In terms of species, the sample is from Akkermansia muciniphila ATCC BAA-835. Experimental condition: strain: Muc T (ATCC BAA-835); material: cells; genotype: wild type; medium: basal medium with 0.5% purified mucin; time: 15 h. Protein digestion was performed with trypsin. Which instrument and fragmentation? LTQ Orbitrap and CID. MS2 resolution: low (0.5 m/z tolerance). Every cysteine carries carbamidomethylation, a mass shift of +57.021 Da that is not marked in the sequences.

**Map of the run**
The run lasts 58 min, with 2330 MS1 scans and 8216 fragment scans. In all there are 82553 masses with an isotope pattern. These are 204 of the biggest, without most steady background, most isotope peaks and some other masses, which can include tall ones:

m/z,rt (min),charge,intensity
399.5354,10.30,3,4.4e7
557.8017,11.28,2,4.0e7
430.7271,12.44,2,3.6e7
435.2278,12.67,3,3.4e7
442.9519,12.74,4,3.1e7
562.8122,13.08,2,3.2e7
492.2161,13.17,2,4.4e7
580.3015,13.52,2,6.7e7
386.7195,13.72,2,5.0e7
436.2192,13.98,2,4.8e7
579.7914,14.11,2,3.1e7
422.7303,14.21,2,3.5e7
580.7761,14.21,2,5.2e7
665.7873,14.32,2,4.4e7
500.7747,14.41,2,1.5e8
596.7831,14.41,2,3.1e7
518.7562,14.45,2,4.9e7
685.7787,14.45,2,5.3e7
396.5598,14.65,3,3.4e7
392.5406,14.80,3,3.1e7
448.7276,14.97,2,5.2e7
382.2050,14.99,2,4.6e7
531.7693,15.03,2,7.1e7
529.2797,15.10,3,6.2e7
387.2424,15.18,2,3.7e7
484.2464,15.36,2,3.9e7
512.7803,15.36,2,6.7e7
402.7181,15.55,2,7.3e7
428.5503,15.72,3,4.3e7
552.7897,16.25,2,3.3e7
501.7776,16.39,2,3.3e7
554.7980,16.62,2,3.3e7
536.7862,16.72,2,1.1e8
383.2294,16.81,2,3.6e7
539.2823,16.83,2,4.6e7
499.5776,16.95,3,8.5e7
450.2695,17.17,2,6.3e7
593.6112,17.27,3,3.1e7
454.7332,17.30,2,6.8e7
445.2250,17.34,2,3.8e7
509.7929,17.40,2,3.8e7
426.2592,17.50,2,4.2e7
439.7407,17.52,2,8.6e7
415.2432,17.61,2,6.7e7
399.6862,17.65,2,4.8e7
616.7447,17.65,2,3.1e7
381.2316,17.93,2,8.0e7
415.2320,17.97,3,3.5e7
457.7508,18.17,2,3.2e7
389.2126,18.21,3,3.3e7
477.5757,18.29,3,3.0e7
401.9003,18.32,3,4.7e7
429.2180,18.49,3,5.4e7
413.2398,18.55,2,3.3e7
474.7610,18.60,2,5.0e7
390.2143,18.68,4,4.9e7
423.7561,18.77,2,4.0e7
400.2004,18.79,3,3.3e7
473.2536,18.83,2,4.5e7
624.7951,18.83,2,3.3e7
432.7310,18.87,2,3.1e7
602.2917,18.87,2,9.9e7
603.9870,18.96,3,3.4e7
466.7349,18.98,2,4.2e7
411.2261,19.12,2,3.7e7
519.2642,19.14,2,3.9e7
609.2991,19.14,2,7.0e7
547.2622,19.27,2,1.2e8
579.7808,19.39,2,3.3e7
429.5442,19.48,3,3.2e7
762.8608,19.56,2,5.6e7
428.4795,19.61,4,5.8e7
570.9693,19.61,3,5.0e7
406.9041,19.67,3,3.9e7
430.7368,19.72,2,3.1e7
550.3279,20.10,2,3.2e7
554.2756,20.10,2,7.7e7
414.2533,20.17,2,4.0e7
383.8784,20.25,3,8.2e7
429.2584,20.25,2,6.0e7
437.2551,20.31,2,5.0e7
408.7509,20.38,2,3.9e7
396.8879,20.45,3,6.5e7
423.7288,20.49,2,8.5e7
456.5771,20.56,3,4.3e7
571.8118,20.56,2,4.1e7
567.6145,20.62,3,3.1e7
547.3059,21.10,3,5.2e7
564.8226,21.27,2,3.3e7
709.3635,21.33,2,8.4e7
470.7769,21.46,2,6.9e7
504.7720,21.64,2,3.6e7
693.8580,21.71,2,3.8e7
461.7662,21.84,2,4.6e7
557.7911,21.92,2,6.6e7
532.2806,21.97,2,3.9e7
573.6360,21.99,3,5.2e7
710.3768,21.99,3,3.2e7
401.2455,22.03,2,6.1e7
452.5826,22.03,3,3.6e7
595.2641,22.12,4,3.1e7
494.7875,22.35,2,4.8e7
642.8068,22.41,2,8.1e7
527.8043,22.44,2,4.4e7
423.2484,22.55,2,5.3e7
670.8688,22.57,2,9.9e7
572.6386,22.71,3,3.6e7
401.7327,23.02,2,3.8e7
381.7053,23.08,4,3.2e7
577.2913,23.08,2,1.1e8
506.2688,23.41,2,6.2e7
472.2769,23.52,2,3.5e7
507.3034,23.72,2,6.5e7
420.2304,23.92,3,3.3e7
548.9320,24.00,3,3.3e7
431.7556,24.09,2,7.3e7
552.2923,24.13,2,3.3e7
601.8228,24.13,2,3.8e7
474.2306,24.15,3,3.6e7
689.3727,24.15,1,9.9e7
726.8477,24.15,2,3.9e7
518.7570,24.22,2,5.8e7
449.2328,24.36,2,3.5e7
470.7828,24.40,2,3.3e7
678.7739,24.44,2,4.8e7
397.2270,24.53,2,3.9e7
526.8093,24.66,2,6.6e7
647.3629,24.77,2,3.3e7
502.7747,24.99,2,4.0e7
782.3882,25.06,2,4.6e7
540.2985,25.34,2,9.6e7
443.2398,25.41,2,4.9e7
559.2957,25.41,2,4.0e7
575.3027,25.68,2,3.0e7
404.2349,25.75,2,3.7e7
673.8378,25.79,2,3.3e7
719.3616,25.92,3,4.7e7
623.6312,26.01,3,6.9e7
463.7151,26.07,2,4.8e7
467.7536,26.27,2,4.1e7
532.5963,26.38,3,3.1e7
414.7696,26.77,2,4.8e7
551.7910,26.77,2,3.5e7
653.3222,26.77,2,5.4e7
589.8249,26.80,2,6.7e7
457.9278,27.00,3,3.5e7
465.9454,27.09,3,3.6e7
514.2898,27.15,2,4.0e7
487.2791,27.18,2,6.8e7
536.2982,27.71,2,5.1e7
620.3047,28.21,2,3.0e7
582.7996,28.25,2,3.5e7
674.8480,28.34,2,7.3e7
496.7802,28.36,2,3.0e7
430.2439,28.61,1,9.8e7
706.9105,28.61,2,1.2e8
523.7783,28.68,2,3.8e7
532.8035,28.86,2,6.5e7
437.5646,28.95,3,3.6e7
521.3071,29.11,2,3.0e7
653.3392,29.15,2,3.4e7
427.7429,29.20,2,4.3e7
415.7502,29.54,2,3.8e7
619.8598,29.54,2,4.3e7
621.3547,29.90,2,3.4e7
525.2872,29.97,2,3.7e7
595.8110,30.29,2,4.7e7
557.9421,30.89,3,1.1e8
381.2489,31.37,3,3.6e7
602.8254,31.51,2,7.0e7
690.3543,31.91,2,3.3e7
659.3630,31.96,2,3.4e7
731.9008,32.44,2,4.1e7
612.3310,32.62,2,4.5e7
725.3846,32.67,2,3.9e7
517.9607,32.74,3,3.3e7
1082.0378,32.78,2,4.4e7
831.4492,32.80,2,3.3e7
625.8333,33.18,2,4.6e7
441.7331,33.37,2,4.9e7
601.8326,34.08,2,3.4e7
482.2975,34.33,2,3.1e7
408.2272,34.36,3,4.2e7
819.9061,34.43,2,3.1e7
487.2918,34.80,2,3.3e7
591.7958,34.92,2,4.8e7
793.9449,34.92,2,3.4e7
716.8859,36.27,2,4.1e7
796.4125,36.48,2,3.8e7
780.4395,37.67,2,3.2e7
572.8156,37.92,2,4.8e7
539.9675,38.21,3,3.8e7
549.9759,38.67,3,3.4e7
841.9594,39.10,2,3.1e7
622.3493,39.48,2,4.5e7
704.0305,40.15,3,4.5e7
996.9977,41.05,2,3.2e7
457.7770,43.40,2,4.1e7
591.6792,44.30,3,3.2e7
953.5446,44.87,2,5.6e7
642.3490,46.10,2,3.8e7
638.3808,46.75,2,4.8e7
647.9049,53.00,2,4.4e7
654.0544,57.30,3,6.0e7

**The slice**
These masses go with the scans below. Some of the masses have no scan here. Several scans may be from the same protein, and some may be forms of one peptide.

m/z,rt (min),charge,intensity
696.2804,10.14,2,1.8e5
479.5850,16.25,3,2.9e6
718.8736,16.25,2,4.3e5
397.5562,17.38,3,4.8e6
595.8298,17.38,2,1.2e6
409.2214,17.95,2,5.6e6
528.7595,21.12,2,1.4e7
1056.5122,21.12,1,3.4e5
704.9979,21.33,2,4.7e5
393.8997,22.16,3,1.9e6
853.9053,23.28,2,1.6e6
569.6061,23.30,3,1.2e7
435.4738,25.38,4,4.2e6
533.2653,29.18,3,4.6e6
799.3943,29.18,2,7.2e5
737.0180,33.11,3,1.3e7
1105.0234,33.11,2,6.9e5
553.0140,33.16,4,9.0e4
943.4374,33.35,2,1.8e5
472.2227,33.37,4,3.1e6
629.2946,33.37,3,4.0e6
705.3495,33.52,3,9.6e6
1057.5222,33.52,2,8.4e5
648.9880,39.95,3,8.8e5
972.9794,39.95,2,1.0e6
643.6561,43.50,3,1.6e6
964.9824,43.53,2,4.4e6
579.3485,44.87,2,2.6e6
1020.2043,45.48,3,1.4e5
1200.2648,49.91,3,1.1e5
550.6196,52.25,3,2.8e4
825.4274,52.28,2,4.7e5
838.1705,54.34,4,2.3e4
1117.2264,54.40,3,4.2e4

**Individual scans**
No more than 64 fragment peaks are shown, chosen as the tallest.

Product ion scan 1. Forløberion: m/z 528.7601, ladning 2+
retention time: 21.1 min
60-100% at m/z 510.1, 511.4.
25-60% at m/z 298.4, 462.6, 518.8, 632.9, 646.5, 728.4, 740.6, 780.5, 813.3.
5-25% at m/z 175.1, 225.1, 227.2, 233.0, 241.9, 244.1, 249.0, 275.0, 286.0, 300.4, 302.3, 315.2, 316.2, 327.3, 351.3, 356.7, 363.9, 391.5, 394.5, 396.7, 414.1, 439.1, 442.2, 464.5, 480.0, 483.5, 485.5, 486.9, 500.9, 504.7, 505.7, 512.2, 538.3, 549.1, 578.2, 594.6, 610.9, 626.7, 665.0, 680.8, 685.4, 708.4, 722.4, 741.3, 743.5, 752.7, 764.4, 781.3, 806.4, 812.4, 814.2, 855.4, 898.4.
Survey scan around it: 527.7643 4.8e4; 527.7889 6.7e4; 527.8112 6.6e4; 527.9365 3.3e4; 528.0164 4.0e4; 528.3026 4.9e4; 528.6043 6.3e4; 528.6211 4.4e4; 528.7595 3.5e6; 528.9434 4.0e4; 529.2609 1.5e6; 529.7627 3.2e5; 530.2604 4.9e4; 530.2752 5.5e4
Ions assigned:
175.1  y1+
764.4  b7-NH3+
780.5  y7+
Call: LYDANGFTR
Confidence: 90%
Source protein: Alpha-glucan phosphorylase (Amuc_0235, B2UMC9)

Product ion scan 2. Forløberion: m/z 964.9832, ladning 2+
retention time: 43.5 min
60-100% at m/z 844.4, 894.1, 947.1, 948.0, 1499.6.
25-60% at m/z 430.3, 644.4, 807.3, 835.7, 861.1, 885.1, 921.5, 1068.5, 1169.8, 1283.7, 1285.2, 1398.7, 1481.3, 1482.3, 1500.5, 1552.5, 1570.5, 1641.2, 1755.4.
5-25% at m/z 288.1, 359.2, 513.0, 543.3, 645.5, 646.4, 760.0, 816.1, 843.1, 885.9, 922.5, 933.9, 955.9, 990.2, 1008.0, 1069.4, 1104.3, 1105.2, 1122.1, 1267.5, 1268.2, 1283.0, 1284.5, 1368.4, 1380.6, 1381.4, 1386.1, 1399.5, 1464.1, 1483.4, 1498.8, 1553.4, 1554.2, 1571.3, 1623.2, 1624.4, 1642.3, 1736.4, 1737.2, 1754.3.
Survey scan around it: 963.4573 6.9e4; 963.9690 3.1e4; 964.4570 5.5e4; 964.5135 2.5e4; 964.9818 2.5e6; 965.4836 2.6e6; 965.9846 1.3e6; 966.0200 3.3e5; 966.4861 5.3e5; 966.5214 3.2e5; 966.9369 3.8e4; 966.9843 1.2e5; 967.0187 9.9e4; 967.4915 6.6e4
Ions assigned:
288.1  y2+
359.2  y3+
430.3  y4+ or b5+
513.0  b6-H2O+
543.3  y5+
644.4  y6+
645.5  y6+ 13C
760.0  b8+
807.3  y7+
816.1  y14++
844.4  y15++
861.1  b9+
894.1  y16++
921.5  y8+
922.5  y8+ 13C
955.9  precursor-H2O++
990.2  b10-H2O+
1068.5  y9+
1069.4  y9+ 13C
1169.8  y10+
1267.5  b12-H2O+
1283.7  y11+
1284.5  y11+ 13C
1368.4  b13-H2O+
1380.6  y12-H2O+
1398.7  y12+
1399.5  y12+ 13C
1499.6  y13+ or b14+
1570.5  b15+
1571.3  b15+ 13C
Call: AAVGMTDNTFNYTLAALR
Confidence: 99%
Source protein: Alpha-glucan phosphorylase (Amuc_0235, B2UMC9)

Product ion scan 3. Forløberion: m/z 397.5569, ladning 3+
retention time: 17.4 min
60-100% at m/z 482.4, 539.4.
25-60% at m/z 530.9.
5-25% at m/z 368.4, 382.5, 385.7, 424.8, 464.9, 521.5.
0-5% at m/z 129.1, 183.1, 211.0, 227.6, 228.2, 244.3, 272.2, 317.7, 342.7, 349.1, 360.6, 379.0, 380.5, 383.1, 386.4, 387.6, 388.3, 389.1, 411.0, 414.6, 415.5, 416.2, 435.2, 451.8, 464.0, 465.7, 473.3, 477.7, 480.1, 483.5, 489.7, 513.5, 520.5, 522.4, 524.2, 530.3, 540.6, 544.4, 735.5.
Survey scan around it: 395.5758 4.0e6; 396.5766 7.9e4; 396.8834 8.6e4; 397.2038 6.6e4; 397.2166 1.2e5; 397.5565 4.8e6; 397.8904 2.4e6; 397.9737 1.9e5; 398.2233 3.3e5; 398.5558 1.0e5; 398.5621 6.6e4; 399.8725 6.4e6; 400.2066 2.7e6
Ions assigned:
272.2  y2+
368.4  y6++
424.8  y7++
435.2  y3+
473.3  y8-H2O++
482.4  y8++
530.3  y9-H2O++
539.4  y9++
735.5  y6+
Call: LNDLTAKYPR
Confidence: 99%
Source protein: Alpha-glucan phosphorylase (Amuc_0235, B2UMC9)

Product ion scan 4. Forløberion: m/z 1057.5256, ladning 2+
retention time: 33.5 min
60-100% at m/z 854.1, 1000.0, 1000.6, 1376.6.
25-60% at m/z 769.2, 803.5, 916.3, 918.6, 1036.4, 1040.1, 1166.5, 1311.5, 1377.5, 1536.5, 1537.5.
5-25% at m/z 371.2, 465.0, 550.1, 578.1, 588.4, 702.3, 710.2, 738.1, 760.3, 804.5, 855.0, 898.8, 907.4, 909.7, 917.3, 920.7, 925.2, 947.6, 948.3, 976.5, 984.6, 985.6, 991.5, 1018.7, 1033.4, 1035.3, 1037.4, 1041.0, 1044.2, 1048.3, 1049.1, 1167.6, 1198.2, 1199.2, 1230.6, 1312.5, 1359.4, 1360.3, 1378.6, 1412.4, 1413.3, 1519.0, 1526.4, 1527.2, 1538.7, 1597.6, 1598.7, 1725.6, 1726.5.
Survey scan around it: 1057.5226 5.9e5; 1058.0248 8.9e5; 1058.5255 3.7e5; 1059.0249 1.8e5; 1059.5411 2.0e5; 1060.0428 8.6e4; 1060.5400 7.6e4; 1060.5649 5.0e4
Ions assigned:
371.2  y3-H2O+
465.0  b4+
550.1  a5+
578.1  b5+
588.4  y5+
702.3  y6+
710.2  a6+
738.1  b6+
769.2  y13++
803.5  y7+
804.5  y7+ 13C
854.1  y15++
916.3  y8+
917.3  y8+ 13C
918.6  y16++
948.3  b8+
984.6  b17++
1000.0  y17++
1033.4  a9+
1048.3  precursor-H2O++
1166.5  y10+
1167.6  y10+ 13C
1198.2  b10+
1311.5  b11+
1312.5  b11+ 13C
1376.6  y12+
1377.5  y12+ 13C
1412.4  b12+
1413.3  b12+ 13C
1526.4  b13+
1536.5  y13+
1537.5  y13+ 13C
1597.6  b14+
1598.7  b14+ 13C
1725.6  b15+
1726.5  b15+ 13C
Call: DYEGICPIIHITNAQNQK
Confidence: 99%
Source protein: Alpha-glucan phosphorylase (Amuc_0235, B2UMC9)

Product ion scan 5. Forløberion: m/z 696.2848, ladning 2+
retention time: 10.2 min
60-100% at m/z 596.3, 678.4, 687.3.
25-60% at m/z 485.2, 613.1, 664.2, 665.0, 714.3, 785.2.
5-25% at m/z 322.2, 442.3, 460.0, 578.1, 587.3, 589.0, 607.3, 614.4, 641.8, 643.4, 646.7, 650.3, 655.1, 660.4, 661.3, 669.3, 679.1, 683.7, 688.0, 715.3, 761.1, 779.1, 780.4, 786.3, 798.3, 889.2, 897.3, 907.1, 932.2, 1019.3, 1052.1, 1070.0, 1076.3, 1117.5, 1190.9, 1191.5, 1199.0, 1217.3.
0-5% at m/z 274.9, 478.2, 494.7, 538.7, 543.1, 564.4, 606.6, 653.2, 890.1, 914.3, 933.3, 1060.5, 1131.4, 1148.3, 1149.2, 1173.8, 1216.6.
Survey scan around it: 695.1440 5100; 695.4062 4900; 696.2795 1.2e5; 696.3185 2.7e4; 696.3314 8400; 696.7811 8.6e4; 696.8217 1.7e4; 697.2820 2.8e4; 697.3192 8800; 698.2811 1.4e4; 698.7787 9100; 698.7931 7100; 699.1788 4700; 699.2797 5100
Ions assigned:
322.2  y2+
460.0  b5+
485.2  y3+
538.7  y9++
587.3  y10-H2O++
589.0  b6-H2O+
596.3  y10++
607.3  b6+
613.1  y4+
687.3  precursor-H2O++
688.0  precursor-NH3++
714.3  y5+
715.3  y5+ 13C
761.1  b8-H2O+
779.1  b8+
785.2  y6+
786.3  y6+ 13C
889.2  b9-H2O+
907.1  b9+
914.3  y7-H2O+
932.2  y7+
933.3  y7+ 13C
1019.3  y8+
1070.0  b10+
1076.3  y9+
1191.5  y10+
1217.3  b11+
Call: AEDGSM(ox)ATQYM(ox)R
Confidence: 99%
Source protein: Alpha-glucan phosphorylase (Amuc_0235, B2UMC9)

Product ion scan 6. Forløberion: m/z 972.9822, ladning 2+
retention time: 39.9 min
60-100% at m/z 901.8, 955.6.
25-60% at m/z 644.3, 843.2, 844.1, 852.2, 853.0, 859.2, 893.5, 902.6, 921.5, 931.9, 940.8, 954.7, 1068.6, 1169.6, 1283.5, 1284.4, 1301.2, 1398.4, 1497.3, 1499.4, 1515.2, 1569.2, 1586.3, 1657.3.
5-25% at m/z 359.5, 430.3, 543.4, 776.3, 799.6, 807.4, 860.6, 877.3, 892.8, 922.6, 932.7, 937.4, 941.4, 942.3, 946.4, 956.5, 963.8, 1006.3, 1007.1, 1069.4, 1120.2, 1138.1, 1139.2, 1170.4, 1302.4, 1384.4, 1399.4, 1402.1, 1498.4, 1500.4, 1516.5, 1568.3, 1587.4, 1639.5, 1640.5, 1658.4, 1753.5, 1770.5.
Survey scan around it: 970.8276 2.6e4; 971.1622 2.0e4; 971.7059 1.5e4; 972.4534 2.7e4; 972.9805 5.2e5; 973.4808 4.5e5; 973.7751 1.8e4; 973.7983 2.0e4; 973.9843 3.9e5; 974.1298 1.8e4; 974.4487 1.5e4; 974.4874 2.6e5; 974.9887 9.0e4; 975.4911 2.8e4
Relative to scan 2, this peptide measures about 16.00 Da heavier. Recurring here: that scan's y5+, y6+, y7+, y8+, y9+, y10+, y11+ and y12+. Shifted by that mass, divided by the ion's charge: scan 2's b8+ to 776.3, b9+ to 877.3, b15+ to 1586.3, y15++ to 852.2, y16++ to 901.8.
Ions assigned:
430.3  y4+
543.4  y5+
644.3  y6+
776.3  b8+
807.4  y7+
852.2  y15++
859.2  b9-H2O+
877.3  b9+
901.8  y16++
921.5  y8+
922.6  y8+ 13C
937.4  y17++
963.8  precursor-H2O++
1006.3  b10-H2O+
1007.1  b10-NH3+
1068.6  y9+
1120.2  b11-H2O+
1138.1  b11+
1139.2  b11+ 13C
1169.6  y10+
1170.4  y10+ 13C
1283.5  y11+
1284.4  y11+ 13C
1301.2  b12+
1302.4  b12+ 13C
1384.4  b13-H2O+
1398.4  y12+
1399.4  y12+ 13C
1497.3  b14-H2O+
1499.4  y13+
1500.4  y13+ 13C
1515.2  b14+
1568.3  b15-H2O+
1586.3  b15+
1587.4  b15+ 13C
1639.5  b16-H2O+
1640.5  b16-NH3+
1657.3  b16+
1658.4  b16+ 13C
1753.5  b17-NH3+
1770.5  b17+
Call: AAVGM(ox)TDNTFNYTLAALR
Confidence: 99%
Source protein: Alpha-glucan phosphorylase (Amuc_0235, B2UMC9)

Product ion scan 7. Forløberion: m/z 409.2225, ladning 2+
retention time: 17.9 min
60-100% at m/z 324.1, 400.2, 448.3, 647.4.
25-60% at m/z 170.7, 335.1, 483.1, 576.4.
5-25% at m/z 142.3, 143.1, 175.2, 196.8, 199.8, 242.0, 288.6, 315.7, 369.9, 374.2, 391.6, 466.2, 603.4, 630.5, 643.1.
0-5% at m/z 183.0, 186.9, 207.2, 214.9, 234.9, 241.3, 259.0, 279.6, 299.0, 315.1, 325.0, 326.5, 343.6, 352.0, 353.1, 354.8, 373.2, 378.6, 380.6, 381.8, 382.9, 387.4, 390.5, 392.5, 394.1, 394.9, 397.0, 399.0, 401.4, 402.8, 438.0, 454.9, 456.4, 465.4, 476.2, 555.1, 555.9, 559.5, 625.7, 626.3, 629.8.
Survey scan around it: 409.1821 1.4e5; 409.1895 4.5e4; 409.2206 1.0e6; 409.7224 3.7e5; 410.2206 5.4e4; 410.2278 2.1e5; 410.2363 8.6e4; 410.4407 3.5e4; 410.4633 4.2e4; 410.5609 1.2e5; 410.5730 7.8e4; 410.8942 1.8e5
Ions assigned:
143.1  a2+
170.7  b2+
175.2  y1+
242.0  b3+
288.6  y4++
324.1  y5++
335.1  y2+
353.1  b4-NH3+
369.9  b4+
400.2  precursor-H2O++
448.3  y3+
466.2  b5-NH3+
483.1  b5+
576.4  y4+
626.3  b6-NH3+
643.1  b6+
647.4  y5+
Call: GLAQLCR
Confidence: 99%
Source protein: Acetylornithine and succinylornithine aminotransferase (Amuc_0872, B2UQH0)

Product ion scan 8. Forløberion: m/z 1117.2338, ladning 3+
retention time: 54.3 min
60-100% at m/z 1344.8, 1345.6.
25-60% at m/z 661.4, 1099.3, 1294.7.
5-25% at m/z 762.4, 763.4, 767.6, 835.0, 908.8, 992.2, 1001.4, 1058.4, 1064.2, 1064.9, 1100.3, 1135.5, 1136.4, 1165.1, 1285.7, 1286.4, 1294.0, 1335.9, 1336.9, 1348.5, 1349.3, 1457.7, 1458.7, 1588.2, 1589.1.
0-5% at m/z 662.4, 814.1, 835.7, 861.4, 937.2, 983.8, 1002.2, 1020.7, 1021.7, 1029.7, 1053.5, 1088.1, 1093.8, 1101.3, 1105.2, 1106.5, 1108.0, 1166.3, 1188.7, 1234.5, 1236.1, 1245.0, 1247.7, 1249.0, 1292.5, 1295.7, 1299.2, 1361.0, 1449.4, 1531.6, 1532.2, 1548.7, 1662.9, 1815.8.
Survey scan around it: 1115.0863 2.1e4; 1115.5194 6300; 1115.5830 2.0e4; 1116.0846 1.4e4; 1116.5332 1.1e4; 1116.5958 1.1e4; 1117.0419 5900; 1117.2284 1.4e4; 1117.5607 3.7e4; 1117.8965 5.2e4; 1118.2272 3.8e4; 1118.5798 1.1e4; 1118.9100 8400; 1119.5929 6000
Ions assigned:
661.4  y5+
662.4  y5+ 13C
762.4  y6+
763.4  y6+ 13C
861.4  y7+
937.2  b17++
1001.4  b18++
1058.4  b20++
1099.3  b21-H2O++
1108.0  b21++
1135.5  y9+
1136.4  y9+ 13C
1165.1  b22++
1234.5  y10+
1245.0  b23++
1285.7  b24-H2O++
1286.4  b24-NH3++
1294.7  b24++
1345.6  b25++
1348.5  y12+
1349.3  y12+ 13C
1458.7  b27++
1531.6  b28++
1588.2  b29++
1662.9  y15+
1815.8  b16+
Call: EAIRPETVAFMLETVQGEGGVNCVTPEFLR
Confidence: 90%
Source protein: Acetylornithine and succinylornithine aminotransferase (Amuc_0872, B2UQH0)

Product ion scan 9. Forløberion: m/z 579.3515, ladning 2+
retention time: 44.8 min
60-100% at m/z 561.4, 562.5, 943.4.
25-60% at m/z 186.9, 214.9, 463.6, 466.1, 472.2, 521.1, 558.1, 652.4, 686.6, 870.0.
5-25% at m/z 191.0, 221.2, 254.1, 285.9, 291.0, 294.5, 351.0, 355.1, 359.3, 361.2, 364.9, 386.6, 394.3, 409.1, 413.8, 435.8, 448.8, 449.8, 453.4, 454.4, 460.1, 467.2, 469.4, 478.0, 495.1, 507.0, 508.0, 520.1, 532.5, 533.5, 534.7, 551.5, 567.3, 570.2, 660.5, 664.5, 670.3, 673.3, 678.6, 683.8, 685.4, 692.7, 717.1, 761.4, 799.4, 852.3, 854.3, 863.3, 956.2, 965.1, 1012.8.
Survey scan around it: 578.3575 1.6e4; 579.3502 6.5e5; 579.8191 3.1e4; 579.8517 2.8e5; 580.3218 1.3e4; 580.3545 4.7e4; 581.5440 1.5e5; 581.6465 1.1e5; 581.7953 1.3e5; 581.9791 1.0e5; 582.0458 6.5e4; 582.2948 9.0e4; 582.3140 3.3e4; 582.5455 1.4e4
Ions assigned:
186.9  a2+
214.9  b2+
355.1  b4-H2O+
359.3  y3+
472.2  b5+
652.4  b7-H2O+
670.3  b7+
686.6  y6+
799.4  b8+
852.3  b9-H2O+
943.4  y9+
Call: TIASVVVEALR
Confidence: 98%
Source protein: Acetylornithine and succinylornithine aminotransferase (Amuc_0872, B2UQH0)

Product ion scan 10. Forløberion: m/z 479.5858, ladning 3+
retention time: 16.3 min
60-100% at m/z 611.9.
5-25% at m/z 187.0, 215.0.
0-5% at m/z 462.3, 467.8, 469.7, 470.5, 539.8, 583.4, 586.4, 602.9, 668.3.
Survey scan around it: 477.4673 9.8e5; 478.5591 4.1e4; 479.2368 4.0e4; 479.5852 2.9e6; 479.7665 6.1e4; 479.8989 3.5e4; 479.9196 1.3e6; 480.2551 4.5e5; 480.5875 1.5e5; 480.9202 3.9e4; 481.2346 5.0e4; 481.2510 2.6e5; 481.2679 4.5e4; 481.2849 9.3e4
Ions assigned:
187.0  a2+
215.0  b2+
602.9  y12-H2O++
611.9  y12++
668.3  y13++
Call: TLGSMSATGQDKIK
Confidence: 90%
Source protein: Acetylornithine and succinylornithine aminotransferase (Amuc_0872, B2UQH0)

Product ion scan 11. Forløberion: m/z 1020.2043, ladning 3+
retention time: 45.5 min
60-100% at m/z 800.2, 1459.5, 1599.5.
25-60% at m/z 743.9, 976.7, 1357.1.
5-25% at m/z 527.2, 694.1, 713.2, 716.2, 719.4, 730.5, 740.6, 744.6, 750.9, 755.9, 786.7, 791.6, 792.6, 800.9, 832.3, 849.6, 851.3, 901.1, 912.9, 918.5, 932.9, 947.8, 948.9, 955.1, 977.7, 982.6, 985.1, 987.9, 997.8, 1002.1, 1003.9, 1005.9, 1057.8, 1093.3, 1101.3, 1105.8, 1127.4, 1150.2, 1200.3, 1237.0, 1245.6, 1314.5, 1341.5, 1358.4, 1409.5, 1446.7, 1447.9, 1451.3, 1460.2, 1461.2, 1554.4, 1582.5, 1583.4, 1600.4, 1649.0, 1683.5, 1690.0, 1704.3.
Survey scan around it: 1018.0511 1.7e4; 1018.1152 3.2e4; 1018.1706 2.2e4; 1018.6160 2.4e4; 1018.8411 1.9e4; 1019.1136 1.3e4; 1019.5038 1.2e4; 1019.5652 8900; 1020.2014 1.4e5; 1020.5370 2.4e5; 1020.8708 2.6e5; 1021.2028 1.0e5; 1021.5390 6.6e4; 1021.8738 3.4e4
Ions assigned:
730.5  y13++
743.9  b13++
786.7  y14++
800.2  b14++
851.3  y15++
912.9  b16++
932.9  y16++
976.7  b17++
1357.1  b24++
1358.4  b12+
1459.5  y13+
1599.5  b14+
1600.4  b14+ 13C
Call: QAATLVHCSNLYQIPQQADLAEFIVTK
Confidence: 80%
Source protein: Acetylornithine and succinylornithine aminotransferase (Amuc_0872, B2UQH0), if the peptide is right

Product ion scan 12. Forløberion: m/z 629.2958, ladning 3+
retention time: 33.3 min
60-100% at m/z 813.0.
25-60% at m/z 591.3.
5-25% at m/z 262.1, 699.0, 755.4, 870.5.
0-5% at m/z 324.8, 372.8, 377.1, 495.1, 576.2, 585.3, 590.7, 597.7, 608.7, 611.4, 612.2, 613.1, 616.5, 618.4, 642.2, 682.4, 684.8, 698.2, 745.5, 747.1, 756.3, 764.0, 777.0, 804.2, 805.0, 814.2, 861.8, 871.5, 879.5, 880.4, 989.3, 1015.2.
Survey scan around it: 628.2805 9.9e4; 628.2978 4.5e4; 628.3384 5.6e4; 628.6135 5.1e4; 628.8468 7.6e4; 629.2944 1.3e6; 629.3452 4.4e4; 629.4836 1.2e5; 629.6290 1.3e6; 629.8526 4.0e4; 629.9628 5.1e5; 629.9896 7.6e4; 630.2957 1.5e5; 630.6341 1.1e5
Ions assigned:
262.1  y2+
591.3  y14+++
642.2  b10++
699.0  b11++
755.4  b12++ or y12-H2O++
813.0  b13++
870.5  b14++
Call: DRSDRDNFYNILDDK
Confidence: 99%
Source protein: Alpha-glucan phosphorylase (Amuc_0235, B2UMC9)

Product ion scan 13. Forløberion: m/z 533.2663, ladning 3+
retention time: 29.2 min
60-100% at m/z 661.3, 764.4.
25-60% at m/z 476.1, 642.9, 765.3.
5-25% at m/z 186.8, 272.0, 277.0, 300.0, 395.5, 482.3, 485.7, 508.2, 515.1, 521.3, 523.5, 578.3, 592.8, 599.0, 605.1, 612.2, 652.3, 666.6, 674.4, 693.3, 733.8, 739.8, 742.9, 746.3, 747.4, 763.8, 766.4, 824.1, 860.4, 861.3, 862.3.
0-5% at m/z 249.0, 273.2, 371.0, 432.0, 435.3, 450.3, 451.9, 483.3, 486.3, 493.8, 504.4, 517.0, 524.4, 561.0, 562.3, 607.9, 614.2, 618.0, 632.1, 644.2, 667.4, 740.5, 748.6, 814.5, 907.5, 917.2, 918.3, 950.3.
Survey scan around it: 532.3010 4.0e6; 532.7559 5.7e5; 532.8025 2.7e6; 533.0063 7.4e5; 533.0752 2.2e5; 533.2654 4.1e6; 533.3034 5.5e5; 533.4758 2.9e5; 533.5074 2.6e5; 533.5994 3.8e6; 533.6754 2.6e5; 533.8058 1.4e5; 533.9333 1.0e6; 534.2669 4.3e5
Ions assigned:
277.0  b2+
476.1  y8++
504.4  y9++
561.0  y10++
618.0  y12++
652.3  y13-H2O++
661.3  y13++
674.4  y6+
733.8  y14-H2O++
742.9  y14++
950.3  y8+
Call: IYSGGLGYLSGSHMR
Confidence: 99%
Source protein: Alpha-glucan phosphorylase (Amuc_0235, B2UMC9)

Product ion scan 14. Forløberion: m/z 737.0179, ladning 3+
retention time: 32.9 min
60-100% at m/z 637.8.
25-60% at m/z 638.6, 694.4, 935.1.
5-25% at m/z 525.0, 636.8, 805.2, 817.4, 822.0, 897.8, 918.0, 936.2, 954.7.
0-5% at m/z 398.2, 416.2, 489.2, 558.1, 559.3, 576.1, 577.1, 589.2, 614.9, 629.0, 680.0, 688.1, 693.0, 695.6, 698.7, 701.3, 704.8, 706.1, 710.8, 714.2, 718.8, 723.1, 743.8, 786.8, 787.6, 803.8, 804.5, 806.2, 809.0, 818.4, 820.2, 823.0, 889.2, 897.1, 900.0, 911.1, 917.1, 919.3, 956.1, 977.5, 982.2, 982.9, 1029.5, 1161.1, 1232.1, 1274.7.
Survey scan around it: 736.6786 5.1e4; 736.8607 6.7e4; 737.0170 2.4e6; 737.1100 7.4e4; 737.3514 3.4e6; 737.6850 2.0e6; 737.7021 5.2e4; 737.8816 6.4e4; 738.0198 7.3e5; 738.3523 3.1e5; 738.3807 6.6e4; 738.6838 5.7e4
Ions assigned:
489.2  y9++
525.0  y10++
559.3  y5+
576.1  b5+
577.1  b5+ 13C
636.8  y17+++
637.8  y12++
694.4  y13++
706.1  b6-NH3+
723.1  b6+
805.2  b7-NH3+
806.2  b7-NH3+ 13C
822.0  b7+
823.0  b7+ 13C
897.8  y16++
918.0  b17++
935.1  b8+
936.2  b8+ 13C
954.7  y17++
977.5  y9+
982.2  b18++
1274.7  y12+
Call: DGENCFVIPEAAPHLSPEAR
Confidence: 85%

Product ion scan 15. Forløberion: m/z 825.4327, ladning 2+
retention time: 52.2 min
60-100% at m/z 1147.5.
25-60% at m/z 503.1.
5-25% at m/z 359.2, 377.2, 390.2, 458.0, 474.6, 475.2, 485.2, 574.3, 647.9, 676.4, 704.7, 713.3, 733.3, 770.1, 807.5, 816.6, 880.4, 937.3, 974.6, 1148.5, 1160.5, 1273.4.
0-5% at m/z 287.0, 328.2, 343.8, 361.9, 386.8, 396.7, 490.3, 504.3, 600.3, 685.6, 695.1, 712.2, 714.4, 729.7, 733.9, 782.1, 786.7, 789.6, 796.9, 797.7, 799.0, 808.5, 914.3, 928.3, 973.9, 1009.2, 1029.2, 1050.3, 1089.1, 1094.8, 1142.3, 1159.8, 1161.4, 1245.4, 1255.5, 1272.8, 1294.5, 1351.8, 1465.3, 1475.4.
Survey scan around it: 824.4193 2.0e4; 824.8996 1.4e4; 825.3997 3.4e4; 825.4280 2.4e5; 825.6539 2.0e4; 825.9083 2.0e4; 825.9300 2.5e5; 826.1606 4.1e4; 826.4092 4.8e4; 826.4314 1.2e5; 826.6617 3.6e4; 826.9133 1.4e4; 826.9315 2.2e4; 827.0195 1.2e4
Ions assigned:
377.2  y3+
475.2  a6+
485.2  b6-H2O+
490.3  y4+
503.1  b6+
574.3  y10++
600.3  b7+
647.9  y11++
695.1  b8-H2O+
704.7  y13++
713.3  b8+
714.4  b8+ 13C
733.3  y14++
770.1  b9+
880.4  y7+
937.3  y8+
974.6  b11+
1142.3  b12-H2O+
1147.5  y10+
1148.5  y10+ 13C
1160.5  b12+
1161.4  b12+ 13C
1273.4  b13+
1294.5  y11+
Call: ALGGGFPIGGFWISDR
Confidence: 90%
Source protein: Acetylornithine and succinylornithine aminotransferase (Amuc_0872, B2UQH0)

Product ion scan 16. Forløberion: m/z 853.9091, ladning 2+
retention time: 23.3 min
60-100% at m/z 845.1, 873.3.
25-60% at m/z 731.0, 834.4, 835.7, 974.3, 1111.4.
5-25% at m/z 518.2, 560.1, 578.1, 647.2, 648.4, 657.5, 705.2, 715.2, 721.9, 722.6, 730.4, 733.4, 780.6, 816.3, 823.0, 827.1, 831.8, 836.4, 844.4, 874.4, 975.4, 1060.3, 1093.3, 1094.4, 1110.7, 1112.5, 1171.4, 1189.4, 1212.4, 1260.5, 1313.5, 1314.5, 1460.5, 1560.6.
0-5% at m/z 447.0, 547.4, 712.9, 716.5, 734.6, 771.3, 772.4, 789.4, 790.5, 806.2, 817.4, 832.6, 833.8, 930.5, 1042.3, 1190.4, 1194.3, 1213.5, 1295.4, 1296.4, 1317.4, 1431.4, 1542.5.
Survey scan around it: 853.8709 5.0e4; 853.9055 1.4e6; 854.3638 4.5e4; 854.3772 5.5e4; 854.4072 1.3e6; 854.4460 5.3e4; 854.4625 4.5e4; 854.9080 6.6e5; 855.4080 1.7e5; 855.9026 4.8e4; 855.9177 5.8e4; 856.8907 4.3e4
Ions assigned:
447.0  y4+
518.2  y5+
578.1  b5-H2O+
647.2  y6+
657.5  y12++
705.2  a6+
715.2  b6-H2O+
721.9  y13-H2O++
731.0  y13++
733.4  b6+
734.6  b6+ 13C
780.6  y14++ or b14++
816.3  b7-H2O+
817.4  b7-H2O+ 13C
834.4  b7+
845.1  precursor-H2O++
873.3  y8+
874.4  y8+ 13C
974.3  y9+
975.4  y9+ 13C
1060.3  b9+
1093.3  y10-H2O+
1111.4  y10+
1112.5  y10+ 13C
1171.4  b10-H2O+
1189.4  b10+
1190.4  b10+ 13C
1212.4  y11+
1213.5  y11+ 13C
1260.5  b11+
1295.4  y12-H2O+
1296.4  y12-NH3+
1313.5  y12+
1314.5  y12+ 13C
1460.5  y13+
1560.6  b14+
Call: FVFTTHTPEEAGNEK
Confidence: 99%
Source protein: Alpha-glucan phosphorylase (Amuc_0235, B2UMC9)

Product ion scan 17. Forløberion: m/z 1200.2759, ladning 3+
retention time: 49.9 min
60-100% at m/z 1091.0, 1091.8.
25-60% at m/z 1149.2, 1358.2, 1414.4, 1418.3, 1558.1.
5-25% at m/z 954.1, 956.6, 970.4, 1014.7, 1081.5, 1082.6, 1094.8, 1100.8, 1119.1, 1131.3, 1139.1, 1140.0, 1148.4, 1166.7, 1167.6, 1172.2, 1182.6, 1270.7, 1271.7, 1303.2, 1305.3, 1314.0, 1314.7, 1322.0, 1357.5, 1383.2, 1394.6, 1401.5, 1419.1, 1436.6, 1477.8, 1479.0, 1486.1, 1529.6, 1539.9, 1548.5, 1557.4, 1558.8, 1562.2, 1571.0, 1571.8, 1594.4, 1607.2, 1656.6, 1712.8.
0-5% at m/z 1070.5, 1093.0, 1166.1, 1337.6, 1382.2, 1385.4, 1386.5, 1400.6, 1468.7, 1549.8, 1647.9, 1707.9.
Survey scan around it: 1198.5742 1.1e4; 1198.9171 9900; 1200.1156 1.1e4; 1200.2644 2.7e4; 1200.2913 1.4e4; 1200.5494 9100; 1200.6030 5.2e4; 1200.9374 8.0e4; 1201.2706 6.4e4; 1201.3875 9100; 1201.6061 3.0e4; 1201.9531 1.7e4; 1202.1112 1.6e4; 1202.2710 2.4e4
Ions assigned:
956.6  y10+
1091.0  y23++
1100.8  y34+++
1148.4  y24++
1166.7  y12+
1167.6  y12+ 13C
1270.7  y26++
1314.0  y27++ or b27-NH3++
1400.6  b14-H2O+
1401.5  b29++
1414.4  y29++
1479.0  y30++
1486.1  b31++
1529.6  y31++
1539.9  y16-H2O+
1558.1  y32++ or y16+
1562.2  b33-H2O++
1707.9  y35++
1712.8  b36++
Call: AIDGQGTELSSIMDPGSHGSTYGGNPLGTAVGLAVLR
Confidence: 90%
Source protein: Acetylornithine and succinylornithine aminotransferase (Amuc_0872, B2UQH0)

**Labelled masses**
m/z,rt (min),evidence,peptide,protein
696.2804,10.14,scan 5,AEDGSM(ox)ATQYM(ox)R,Alpha-glucan phosphorylase (B2UMC9)
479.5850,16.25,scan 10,TLGSMSATGQDKIK,Acetylornithine and succinylornithine aminotransferase (B2UQH0)
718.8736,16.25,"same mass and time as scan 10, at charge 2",TLGSMSATGQDKIK,Acetylornithine and succinylornithine aminotransferase (B2UQH0)
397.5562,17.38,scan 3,LNDLTAKYPR,Alpha-glucan phosphorylase (B2UMC9)
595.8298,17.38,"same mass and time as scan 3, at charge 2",LNDLTAKYPR,Alpha-glucan phosphorylase (B2UMC9)
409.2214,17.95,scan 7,GLAQLCR,Acetylornithine and succinylornithine aminotransferase (B2UQH0)
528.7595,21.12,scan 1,LYDANGFTR,Alpha-glucan phosphorylase (B2UMC9)
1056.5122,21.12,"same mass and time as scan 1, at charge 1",LYDANGFTR,Alpha-glucan phosphorylase (B2UMC9)
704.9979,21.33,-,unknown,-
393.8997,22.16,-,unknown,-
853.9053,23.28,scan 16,FVFTTHTPEEAGNEK,Alpha-glucan phosphorylase (B2UMC9)
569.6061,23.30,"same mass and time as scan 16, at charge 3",FVFTTHTPEEAGNEK,Alpha-glucan phosphorylase (B2UMC9)
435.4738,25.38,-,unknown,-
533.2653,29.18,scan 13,IYSGGLGYLSGSHMR,Alpha-glucan phosphorylase (B2UMC9)
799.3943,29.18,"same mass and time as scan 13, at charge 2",IYSGGLGYLSGSHMR,Alpha-glucan phosphorylase (B2UMC9)
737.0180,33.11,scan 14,DGENCFVIPEAAPHLSPEAR,-
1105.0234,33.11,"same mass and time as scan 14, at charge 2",DGENCFVIPEAAPHLSPEAR,-
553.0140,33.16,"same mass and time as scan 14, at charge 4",DGENCFVIPEAAPHLSPEAR,-
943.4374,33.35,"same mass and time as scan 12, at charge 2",DRSDRDNFYNILDDK,Alpha-glucan phosphorylase (B2UMC9)
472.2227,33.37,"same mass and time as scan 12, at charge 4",DRSDRDNFYNILDDK,Alpha-glucan phosphorylase (B2UMC9)
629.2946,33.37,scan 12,DRSDRDNFYNILDDK,Alpha-glucan phosphorylase (B2UMC9)
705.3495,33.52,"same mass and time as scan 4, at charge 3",DYEGICPIIHITNAQNQK,Alpha-glucan phosphorylase (B2UMC9)
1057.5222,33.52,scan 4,DYEGICPIIHITNAQNQK,Alpha-glucan phosphorylase (B2UMC9)
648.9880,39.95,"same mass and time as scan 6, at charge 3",AAVGM(ox)TDNTFNYTLAALR,Alpha-glucan phosphorylase (B2UMC9)
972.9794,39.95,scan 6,AAVGM(ox)TDNTFNYTLAALR,Alpha-glucan phosphorylase (B2UMC9)
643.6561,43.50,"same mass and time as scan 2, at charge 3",AAVGMTDNTFNYTLAALR,Alpha-glucan phosphorylase (B2UMC9)
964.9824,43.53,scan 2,AAVGMTDNTFNYTLAALR,Alpha-glucan phosphorylase (B2UMC9)
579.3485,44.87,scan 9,TIASVVVEALR,Acetylornithine and succinylornithine aminotransferase (B2UQH0)
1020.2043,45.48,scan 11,QAATLVHCSNLYQIPQQADLAEFIVTK (uncertain),"Acetylornithine and succinylornithine aminotransferase (B2UQH0), if the peptide is right"
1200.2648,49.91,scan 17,AIDGQGTELSSIMDPGSHGSTYGGNPLGTAVGLAVLR,Acetylornithine and succinylornithine aminotransferase (B2UQH0)
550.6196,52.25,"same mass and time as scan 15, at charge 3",ALGGGFPIGGFWISDR,Acetylornithine and succinylornithine aminotransferase (B2UQH0)
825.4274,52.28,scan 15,ALGGGFPIGGFWISDR,Acetylornithine and succinylornithine aminotransferase (B2UQH0)
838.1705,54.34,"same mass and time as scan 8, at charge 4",EAIRPETVAFMLETVQGEGGVNCVTPEFLR,Acetylornithine and succinylornithine aminotransferase (B2UQH0)
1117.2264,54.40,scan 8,EAIRPETVAFMLETVQGEGGVNCVTPEFLR,Acetylornithine and succinylornithine aminotransferase (B2UQH0)

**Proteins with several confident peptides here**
- Scans 1, 2, 3, 4, 5, 6, 12, 13 and 16: 8 peptides of Alpha-glucan phosphorylase (Amuc_0235, B2UMC9). These scans cover residues 39-53, 79-90, 150-158, 211-225, 247-264, 286-303, 407-416 and 497-511 of its 554 residues.
- Scans 7, 8, 9, 10, 15 and 17: 6 peptides of Acetylornithine and succinylornithine aminotransferase (Amuc_0872, B2UQH0). These scans cover residues 144-157, 180-216, 257-309 and 365-375 of its 418 residues. Scan 11 may belong here too.